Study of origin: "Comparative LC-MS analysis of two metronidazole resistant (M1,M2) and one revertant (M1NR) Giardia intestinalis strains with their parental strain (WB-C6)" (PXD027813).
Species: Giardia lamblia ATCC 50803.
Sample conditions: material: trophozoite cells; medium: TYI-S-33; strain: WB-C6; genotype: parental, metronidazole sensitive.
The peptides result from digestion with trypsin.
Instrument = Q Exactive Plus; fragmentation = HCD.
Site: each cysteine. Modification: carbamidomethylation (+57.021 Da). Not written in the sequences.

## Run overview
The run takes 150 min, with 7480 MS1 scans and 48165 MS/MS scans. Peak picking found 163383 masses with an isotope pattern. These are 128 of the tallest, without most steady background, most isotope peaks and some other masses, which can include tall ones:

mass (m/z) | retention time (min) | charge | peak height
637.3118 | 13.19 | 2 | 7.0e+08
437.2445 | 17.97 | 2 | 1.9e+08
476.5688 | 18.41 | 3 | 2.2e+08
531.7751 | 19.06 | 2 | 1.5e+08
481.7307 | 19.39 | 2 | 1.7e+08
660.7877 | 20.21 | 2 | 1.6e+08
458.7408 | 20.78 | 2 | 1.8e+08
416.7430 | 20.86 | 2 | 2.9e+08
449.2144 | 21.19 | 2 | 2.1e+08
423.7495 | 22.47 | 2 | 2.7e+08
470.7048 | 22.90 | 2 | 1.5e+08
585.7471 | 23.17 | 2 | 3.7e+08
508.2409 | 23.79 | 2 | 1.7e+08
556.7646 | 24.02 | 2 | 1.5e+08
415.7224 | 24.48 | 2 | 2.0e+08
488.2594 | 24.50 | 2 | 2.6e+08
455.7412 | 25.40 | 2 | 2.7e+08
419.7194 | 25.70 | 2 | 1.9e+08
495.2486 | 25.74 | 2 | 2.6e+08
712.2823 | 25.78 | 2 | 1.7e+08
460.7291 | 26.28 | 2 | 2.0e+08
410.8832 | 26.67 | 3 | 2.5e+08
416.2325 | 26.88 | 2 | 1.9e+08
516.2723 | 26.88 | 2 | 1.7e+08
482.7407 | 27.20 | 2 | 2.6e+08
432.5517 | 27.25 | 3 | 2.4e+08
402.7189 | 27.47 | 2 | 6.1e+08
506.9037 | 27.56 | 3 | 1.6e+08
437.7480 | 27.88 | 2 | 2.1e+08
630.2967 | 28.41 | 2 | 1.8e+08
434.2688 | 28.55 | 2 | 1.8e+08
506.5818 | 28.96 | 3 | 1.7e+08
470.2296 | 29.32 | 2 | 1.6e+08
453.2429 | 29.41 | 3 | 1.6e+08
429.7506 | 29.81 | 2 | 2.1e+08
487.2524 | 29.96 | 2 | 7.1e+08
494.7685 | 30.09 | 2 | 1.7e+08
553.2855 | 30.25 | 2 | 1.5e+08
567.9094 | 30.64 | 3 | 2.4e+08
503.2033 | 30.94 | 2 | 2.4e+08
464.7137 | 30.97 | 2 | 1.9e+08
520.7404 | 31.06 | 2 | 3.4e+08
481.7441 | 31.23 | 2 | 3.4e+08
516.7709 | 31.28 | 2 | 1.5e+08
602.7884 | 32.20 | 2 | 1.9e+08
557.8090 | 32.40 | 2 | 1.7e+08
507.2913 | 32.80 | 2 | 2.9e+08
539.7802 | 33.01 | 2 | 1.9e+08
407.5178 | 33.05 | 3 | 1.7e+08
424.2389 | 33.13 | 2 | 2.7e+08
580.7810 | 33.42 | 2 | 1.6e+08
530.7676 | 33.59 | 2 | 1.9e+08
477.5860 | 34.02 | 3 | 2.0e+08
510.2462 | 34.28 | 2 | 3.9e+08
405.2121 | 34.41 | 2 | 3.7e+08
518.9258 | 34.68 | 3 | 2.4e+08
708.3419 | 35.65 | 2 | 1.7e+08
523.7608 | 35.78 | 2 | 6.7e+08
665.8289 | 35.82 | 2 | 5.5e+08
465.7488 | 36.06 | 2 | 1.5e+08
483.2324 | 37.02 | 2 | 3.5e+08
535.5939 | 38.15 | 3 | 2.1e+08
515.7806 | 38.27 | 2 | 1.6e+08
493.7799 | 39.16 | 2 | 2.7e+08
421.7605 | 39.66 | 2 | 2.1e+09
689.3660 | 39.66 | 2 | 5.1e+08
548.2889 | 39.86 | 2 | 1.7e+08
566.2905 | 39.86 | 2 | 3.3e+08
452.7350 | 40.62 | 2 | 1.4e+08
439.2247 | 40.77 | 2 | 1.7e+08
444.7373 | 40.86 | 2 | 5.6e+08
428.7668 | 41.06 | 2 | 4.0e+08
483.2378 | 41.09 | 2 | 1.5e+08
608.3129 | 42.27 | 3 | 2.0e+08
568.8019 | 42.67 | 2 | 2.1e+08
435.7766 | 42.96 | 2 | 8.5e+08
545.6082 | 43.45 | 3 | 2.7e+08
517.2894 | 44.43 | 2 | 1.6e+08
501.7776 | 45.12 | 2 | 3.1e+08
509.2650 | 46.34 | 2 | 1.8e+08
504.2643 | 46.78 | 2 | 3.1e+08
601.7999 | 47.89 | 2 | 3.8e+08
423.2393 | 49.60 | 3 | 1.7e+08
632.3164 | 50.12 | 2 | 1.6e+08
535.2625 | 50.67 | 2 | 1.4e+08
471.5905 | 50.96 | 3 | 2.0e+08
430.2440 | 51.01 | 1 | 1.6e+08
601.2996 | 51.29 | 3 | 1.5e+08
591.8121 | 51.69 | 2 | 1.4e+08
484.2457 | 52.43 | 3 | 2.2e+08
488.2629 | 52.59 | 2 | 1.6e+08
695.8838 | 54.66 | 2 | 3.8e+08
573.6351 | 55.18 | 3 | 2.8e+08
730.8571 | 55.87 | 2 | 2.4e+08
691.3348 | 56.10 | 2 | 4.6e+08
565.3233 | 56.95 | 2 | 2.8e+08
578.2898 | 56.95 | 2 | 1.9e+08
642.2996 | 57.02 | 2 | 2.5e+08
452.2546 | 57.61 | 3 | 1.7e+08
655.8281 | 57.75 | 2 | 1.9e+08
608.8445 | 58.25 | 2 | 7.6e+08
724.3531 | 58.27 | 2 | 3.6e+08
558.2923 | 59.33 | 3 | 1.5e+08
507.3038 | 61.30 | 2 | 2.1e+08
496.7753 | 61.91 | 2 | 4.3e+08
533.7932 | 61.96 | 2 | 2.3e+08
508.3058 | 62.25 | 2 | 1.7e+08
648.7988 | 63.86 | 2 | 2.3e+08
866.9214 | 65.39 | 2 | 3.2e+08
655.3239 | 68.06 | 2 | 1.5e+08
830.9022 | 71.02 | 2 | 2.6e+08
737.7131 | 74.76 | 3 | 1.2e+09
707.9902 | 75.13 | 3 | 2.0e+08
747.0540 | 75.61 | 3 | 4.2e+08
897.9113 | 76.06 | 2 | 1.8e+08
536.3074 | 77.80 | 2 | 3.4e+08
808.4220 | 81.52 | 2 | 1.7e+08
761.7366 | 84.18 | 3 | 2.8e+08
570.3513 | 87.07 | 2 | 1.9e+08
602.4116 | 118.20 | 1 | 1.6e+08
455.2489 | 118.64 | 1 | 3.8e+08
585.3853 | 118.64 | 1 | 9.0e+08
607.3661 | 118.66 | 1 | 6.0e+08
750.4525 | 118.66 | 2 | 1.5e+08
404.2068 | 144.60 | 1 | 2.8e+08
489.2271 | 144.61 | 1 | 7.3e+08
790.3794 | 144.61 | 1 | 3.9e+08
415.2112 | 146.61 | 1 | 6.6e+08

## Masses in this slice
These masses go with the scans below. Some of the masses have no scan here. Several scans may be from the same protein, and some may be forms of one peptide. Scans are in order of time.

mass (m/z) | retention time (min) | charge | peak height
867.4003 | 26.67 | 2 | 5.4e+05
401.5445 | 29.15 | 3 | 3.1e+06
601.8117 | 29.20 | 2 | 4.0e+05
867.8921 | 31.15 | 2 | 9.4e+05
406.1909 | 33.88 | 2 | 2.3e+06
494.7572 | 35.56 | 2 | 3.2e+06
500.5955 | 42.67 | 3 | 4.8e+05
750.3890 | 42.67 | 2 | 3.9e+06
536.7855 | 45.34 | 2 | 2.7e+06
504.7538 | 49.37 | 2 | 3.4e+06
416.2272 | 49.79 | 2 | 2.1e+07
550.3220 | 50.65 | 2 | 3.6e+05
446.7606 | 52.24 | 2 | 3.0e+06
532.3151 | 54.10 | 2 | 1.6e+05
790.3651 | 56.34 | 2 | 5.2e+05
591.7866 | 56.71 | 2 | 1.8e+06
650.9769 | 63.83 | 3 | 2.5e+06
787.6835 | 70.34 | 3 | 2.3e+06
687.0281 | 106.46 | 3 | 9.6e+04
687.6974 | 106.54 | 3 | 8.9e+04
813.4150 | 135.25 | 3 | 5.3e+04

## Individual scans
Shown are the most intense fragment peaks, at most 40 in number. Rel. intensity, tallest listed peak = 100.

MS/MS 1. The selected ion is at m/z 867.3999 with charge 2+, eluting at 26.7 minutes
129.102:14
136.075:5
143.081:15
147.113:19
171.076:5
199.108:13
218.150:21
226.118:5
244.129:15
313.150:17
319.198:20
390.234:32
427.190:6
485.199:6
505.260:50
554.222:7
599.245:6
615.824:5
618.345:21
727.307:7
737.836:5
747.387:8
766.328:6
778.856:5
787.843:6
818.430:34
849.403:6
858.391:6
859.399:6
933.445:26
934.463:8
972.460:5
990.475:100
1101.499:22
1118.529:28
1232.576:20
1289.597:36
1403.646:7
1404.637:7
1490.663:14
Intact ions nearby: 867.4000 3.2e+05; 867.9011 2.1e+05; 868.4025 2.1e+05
Annotation: y1 147.113; y2 218.150; y3 319.198; y4 390.234; y5 505.260; y6 618.345; y7 747.387; y8 818.430; y9 933.445; y10 990.475; y11 1118.529; y12 1232.576; y13 1289.597; y14 1403.646; y15 1490.663; b2 143.081; b3 244.129; y1-18 129.102; y10-18 972.460; y11-17 1101.499; y16-17^2 787.843; b3-18 226.118; b4-18 313.150; b5-18 427.190; b6-17 485.199; b7-17 599.245; b8-17 727.307; prec-18^2 858.391
ID: AATSNGNQGDAEIDATAK
Match confidence: high

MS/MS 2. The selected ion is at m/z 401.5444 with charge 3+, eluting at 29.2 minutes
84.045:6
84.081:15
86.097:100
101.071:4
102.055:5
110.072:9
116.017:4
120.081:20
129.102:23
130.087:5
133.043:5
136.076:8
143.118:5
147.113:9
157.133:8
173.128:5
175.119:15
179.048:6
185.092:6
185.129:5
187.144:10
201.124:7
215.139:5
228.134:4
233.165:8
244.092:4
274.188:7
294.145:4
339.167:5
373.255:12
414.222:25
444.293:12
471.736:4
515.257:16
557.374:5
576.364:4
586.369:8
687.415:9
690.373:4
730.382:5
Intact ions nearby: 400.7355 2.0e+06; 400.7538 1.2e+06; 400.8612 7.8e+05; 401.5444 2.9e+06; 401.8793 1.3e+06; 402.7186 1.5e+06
Annotation: y1 175.119; y4 515.257; y6 730.382; y7^2 414.222; y8^2 471.736; a2 233.165; internal PS 185.092; internal NE 244.092; E-18 immonium 84.045; K-17 immonium 84.081; L/I immonium 86.097; E immonium 102.055; F immonium 120.081
ID: IFDPSKPNER
Match confidence: high

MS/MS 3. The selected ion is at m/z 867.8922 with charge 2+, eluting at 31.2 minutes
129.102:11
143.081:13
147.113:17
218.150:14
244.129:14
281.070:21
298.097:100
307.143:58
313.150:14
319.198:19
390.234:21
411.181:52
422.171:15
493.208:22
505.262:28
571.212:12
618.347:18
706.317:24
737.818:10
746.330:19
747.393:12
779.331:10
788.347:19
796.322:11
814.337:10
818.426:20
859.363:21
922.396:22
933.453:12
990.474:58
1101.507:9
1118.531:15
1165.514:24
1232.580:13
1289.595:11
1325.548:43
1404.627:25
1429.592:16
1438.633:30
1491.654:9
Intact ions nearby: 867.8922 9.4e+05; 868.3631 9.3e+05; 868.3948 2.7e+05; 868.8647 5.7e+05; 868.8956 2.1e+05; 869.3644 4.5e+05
Against scan 1, the neutral mass is about 0.98 Da heavier. Recurring here: scan 1's y6, y7, y8, y9, y10, y11, y12 and y13. Shifted by that mass: scan 1's y14 to 1404.627, y15 to 1491.654.
Annotation: y1 147.113; y2 218.150; y3 319.198; y4 390.234; y5 505.262; y6 618.347; y7 747.393; y8 818.426; y9 933.453; y10 990.474; y11 1118.531; y12 1232.580; y13 1289.595; y14 1404.627; y15 1491.654; y15^2 746.330; b2 143.081; b3 244.129; y1-18 129.102; y11-17 1101.507; y15-17^2 737.818; y16-17^2 788.347; b4-18 313.150
ID: AATSN(+0.98)GNQGDAEIDATAK
Match confidence: high

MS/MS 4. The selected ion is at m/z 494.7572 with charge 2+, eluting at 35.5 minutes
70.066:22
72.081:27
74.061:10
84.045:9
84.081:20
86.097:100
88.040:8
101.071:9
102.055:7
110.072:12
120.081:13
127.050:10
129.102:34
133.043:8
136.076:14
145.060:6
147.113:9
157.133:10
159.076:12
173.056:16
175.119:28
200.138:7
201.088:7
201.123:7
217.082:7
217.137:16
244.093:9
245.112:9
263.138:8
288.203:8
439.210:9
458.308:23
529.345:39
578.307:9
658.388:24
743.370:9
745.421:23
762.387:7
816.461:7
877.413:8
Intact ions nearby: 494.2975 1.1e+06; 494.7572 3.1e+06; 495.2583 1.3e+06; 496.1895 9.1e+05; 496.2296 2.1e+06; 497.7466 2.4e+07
Annotation: y1 175.119; y2 288.203; y4 458.308; y5 529.345; y6 658.388; y7 745.421; y8 816.461; b2 173.056; b3 244.093; a2 145.060; internal AS 159.076; internal EA 201.088; internal SE 217.082; E-18 immonium 84.045; L/I immonium 86.097; D immonium 88.040; E immonium 102.055
ID: GDASEAGILR
Match confidence: high

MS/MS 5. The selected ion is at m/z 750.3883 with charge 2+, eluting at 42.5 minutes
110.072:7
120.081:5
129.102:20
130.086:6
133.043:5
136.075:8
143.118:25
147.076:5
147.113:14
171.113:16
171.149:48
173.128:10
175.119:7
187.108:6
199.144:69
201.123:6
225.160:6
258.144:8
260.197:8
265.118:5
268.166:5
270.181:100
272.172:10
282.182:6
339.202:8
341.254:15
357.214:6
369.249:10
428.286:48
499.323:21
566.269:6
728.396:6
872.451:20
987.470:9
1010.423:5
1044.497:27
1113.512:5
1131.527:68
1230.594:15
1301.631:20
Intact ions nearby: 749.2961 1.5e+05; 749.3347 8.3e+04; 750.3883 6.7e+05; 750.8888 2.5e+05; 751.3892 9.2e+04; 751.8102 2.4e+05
Annotation: y1 147.113; y2 260.197; y4 428.286; y5 499.323; y7 728.396; y9 872.451; y10 987.470; y11 1044.497; y12 1131.527; y12^2 566.269; y13 1230.594; y14 1301.631; b2 199.144; b3 270.181; b4 369.249; y1-18 129.102; y1-17 130.086; y12-18 1113.512; a2 171.149; a4 341.254; internal VA-28 143.118; internal VA 171.113; internal VS 187.108; internal AVS 258.144; internal PAL 282.182; internal VAVS 357.214
ID: VVAVSGDGSNDAPALK
Match confidence: high

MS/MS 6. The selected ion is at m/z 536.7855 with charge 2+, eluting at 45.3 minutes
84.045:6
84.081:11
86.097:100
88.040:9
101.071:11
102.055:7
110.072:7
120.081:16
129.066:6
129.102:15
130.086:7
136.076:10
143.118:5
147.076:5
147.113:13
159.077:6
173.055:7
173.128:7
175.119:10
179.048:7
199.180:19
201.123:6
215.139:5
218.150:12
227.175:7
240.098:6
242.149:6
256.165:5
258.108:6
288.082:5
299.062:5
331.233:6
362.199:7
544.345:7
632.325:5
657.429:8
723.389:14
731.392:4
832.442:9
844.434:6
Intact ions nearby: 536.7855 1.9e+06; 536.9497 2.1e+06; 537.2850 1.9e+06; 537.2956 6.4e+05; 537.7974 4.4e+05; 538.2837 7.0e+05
Annotation: y1 147.113; y2 218.150; y3 331.233; y5 544.345; y6 657.429; b2 173.055; b3 288.082; y1-18 129.102; y1-17 130.086; y2-17 201.123; a1 88.040; internal QL 242.149; Q-17 immonium 84.045; K-17 immonium 84.081; L/I immonium 86.097; Q immonium 101.071
ID: DGDQLNVIAK
Match confidence: high

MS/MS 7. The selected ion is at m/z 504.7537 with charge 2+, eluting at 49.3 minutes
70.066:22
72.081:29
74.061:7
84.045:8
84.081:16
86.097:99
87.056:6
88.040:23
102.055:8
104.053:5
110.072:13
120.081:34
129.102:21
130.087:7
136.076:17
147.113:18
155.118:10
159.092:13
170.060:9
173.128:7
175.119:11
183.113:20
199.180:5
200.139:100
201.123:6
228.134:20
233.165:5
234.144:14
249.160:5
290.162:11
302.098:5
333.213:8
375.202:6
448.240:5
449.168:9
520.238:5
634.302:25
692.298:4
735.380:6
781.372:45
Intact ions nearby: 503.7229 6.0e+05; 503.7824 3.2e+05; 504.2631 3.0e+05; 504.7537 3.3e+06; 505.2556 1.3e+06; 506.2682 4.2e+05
Annotation: y1 147.113; y2 234.144; y3 333.213; y4 448.240; y6 634.302; y7 781.372; b2 228.134; b3 375.202; y1-18 129.102; y1-17 130.087; a1 87.056; a2 200.139; internal GED 302.098; internal FGED 449.168; V immonium 72.081; E-18 immonium 84.045; K-17 immonium 84.081; L/I immonium 86.097; D immonium 88.040; E immonium 102.055; F immonium 120.081
ID: NLFGEDVSK
Match confidence: high

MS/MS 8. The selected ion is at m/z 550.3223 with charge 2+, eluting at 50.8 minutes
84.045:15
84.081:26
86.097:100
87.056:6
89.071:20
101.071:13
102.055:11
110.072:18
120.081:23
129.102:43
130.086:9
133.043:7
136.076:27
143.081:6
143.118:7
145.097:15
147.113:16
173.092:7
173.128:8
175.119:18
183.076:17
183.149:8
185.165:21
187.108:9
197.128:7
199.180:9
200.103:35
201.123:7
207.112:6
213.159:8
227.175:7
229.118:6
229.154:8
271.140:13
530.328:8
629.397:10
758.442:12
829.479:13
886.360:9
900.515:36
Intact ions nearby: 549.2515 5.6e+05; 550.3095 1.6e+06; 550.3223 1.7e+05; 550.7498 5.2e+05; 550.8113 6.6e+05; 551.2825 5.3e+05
Annotation: y1 175.119; y4 530.328; y5 629.397; y6 758.442; b2 229.118; a1 102.055; a2 201.123; E-18 immonium 84.045; L/I immonium 86.097
ID: EVLEVLLER
Match confidence: low
Close rivals: VIEDLILER - very low

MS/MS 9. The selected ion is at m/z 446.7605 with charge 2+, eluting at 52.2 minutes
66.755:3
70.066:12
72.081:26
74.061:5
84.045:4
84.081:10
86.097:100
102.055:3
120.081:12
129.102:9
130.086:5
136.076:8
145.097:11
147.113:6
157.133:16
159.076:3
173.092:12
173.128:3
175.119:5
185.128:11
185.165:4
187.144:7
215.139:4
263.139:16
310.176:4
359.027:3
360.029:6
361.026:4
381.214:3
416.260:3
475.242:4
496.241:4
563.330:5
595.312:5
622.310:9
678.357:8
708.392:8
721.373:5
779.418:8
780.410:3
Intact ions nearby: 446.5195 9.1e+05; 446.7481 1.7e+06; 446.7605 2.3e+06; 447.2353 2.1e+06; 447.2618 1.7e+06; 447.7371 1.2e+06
Annotation: y1 147.113; y2 310.176; y3 381.214; y4 496.241; y5 595.312; y6 708.392; b2 185.128; y1-18 129.102; y1-17 130.086; a2 157.133; V immonium 72.081; K-17 immonium 84.081; L/I immonium 86.097; Y immonium 136.076
ID: LAIVDAYK
Match confidence: high

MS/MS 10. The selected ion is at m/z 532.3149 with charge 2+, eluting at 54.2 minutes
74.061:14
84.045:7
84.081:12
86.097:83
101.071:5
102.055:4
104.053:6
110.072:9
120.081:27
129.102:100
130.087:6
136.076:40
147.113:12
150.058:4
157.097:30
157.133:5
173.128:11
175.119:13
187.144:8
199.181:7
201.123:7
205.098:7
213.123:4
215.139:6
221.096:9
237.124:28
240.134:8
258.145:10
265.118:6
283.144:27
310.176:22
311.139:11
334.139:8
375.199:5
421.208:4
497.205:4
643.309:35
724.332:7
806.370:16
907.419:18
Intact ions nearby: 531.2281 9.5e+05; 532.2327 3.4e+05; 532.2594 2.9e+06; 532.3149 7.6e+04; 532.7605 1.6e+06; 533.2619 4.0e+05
Annotation: no assignments
ID: no confident match

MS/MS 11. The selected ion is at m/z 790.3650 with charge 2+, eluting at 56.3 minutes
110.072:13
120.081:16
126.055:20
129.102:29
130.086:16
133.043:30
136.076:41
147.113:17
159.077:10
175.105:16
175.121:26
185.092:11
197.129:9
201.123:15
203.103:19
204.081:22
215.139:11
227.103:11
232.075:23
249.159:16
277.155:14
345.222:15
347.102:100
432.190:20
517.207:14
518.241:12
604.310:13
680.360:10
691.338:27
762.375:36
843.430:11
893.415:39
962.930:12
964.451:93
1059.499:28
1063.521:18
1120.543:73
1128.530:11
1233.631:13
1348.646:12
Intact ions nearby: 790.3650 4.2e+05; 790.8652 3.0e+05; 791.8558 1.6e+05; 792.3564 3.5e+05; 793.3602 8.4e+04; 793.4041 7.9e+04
Annotation: y1 175.121; y3 345.222; y6 604.310; y7 691.338; y8 762.375; y9 893.415; y10 964.451; y11 1063.521; y12 1120.543; y13 1233.631; y14 1348.646; b2 232.075; b3 347.102; b5 517.207; a1 133.043; a2 204.081; internal AS 159.077
ID: CADIGVAMASGSDVAR
Match confidence: high

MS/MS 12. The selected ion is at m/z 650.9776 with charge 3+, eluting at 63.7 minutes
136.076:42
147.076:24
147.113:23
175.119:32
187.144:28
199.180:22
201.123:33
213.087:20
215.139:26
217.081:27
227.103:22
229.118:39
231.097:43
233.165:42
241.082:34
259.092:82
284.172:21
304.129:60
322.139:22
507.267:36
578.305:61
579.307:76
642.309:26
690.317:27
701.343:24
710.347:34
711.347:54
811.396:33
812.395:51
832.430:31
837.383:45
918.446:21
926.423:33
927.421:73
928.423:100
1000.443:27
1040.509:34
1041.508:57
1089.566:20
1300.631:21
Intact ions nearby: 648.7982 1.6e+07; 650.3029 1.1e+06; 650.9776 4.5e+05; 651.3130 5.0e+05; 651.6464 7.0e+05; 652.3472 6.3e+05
Annotation: y1 147.113; y2 284.172; y7 832.430; y11 1300.631; y12^2 701.343; b3 322.139; y11-17^2 642.309; b3-18 304.129; a2 147.076
ID: SSFIDTPENQSSNLFHK
Match confidence: fairly high

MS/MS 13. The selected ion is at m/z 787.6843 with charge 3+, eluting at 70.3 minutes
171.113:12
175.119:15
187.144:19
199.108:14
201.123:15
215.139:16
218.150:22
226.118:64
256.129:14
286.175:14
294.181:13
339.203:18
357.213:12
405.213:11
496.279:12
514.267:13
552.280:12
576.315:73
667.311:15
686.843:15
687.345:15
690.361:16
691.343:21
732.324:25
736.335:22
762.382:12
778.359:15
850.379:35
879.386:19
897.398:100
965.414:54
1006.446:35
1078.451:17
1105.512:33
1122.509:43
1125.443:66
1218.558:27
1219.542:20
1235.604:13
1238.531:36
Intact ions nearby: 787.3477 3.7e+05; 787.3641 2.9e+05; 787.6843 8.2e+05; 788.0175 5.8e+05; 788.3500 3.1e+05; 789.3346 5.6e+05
Annotation: y2 218.150; y5 576.315; y6 690.361; y7 850.379; y8 965.414; y9 1125.443; y10 1238.531; y12^2 732.324; b3 405.213; b4 552.280; b5 667.311; b7 897.398; b9 1122.509; b10 1235.604; y2-17 201.123; b7-18 879.386; b10-17 1218.558; internal PQ 226.118; internal PQL 339.203
ID: KEFFDTEPQLCDCNPNFAK selected as M+1
Match confidence: high

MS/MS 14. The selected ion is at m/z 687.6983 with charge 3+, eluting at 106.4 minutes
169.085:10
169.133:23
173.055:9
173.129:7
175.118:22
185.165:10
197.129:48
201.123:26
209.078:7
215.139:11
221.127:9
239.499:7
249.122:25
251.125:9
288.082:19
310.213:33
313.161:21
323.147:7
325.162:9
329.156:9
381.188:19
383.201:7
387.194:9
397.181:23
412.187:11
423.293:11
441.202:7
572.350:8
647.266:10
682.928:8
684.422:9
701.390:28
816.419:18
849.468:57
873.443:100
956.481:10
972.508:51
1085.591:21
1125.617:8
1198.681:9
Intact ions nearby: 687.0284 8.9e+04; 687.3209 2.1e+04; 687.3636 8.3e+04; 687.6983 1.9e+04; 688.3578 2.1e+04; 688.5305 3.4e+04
Annotation: y1 175.118; y5 572.350; y6 701.390; y7 816.419; y8 873.443; y9 972.508; y10 1085.591; y11 1198.681; b2 173.055; b3 288.082; b6-18 647.266; internal PV-28 169.133; internal PV 197.129; internal TI 215.139; internal IPV 310.213; internal IPVI 423.293
ID: GDDYTIPVILVGDENGILR selected as M+2
Match confidence: high

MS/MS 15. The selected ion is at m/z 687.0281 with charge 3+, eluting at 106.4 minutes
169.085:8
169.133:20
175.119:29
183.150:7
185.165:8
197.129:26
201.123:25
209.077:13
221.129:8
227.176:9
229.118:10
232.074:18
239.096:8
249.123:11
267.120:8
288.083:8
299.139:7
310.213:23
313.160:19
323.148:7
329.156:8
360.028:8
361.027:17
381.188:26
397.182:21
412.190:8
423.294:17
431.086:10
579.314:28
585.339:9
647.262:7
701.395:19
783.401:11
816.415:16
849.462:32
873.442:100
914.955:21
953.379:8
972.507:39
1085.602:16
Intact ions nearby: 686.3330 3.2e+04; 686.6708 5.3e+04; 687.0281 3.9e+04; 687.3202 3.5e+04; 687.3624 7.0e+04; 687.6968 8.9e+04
Annotation: y1 175.119; y6 701.395; y7 816.415; y8 873.442; y9 972.507; y10 1085.602; b3 288.083; b6-18 647.262; internal IPV 310.213; internal IPVI 423.294
ID: GDDYTIPVILVGDENGILR
Match confidence: fairly high

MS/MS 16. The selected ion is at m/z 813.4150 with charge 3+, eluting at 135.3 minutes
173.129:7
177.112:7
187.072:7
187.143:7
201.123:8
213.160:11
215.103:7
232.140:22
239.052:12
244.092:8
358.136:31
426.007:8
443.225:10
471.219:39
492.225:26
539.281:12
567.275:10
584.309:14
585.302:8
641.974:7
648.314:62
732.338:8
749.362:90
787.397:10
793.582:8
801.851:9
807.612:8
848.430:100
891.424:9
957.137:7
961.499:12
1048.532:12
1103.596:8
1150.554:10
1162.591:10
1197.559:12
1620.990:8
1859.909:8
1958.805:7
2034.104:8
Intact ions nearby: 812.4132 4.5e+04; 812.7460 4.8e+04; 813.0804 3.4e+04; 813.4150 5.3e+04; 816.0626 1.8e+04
Annotation: y2 232.140; y4 492.225; y6 648.314; y7 749.362; y8 848.430; y11 1162.591; b2 187.072; b3 244.092; b4 358.136; b5 471.219; b6 584.309; y7-17 732.338; b6-17 567.275; a5 443.225; internal SI-28 173.129; internal SI 201.123; internal IV 213.160
ID: DAGNIILLDNSFNSIVTGVMEGR selected as M+3
Match confidence: high

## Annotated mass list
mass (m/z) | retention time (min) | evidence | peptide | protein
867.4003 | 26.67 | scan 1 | AATSNGNQGDAEIDATAK | Sodium/potassium-transporting ATPase subunit alpha (A8BV45)
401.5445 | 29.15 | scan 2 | IFDPSKPNER | Sodium/potassium-transporting ATPase subunit alpha (A8BV45)
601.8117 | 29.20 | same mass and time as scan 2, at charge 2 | IFDPSKPNER | Sodium/potassium-transporting ATPase subunit alpha (A8BV45)
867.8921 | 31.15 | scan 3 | AATSN(+0.98)GNQGDAEIDATAK | Sodium/potassium-transporting ATPase subunit alpha (A8BV45)
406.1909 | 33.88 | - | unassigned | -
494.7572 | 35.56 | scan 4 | GDASEAGILR | Sodium/potassium-transporting ATPase subunit alpha (A8BV45)
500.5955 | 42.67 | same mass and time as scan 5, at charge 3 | VVAVSGDGSNDAPALK | Sodium/potassium-transporting ATPase subunit alpha (A8BV45)
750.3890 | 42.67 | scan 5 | VVAVSGDGSNDAPALK | Sodium/potassium-transporting ATPase subunit alpha (A8BV45)
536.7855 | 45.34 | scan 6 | DGDQLNVIAK | WD40 repeat protein (A8B9E8)
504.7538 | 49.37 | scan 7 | NLFGEDVSK | Sodium/potassium-transporting ATPase subunit alpha (A8BV45)
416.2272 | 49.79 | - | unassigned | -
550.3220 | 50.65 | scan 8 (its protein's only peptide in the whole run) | EVLEVLLER (uncertain) | Ankyrin repeat protein (V6TWG3), if the peptide is right (rests on one peptide)
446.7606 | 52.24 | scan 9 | LAIVDAYK | Sodium/potassium-transporting ATPase subunit alpha (A8BV45)
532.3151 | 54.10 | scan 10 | unassigned | -
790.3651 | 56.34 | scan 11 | CADIGVAMASGSDVAR | Sodium/potassium-transporting ATPase subunit alpha (A8BV45)
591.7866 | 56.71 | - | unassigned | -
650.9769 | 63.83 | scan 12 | SSFIDTPENQSSNLFHK | Sodium/potassium-transporting ATPase subunit alpha (A8BV45)
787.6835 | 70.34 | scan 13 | KEFFDTEPQLCDCNPNFAK selected as M+1 | Sodium/potassium-transporting ATPase subunit alpha (A8BV45)
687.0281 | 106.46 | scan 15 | GDDYTIPVILVGDENGILR | WD40 repeat protein (A8B9E8)
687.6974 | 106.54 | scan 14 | GDDYTIPVILVGDENGILR selected as M+2 | WD40 repeat protein (A8B9E8)
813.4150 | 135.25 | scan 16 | DAGNIILLDNSFNSIVTGVMEGR selected as M+3 | Sodium/potassium-transporting ATPase subunit alpha (A8BV45)

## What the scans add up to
- Scans 1, 2, 3, 4, 5, 7, 9, 11, 12, 13 and 16: 10 peptides of Sodium/potassium-transporting ATPase subunit alpha (GL50803_0096670, A8BV45). These scans cover residues 484-502, 553-569, 573-582, 640-648, 856-873, 950-957, 962-1016 and 1303-1312 of its 1335 residues.
- Scans 6, 14 and 15: 2 peptides of WD40 repeat protein (GL50803_0015581, A8B9E8). These scans cover residues 229-247 and 252-261 of its 342 residues.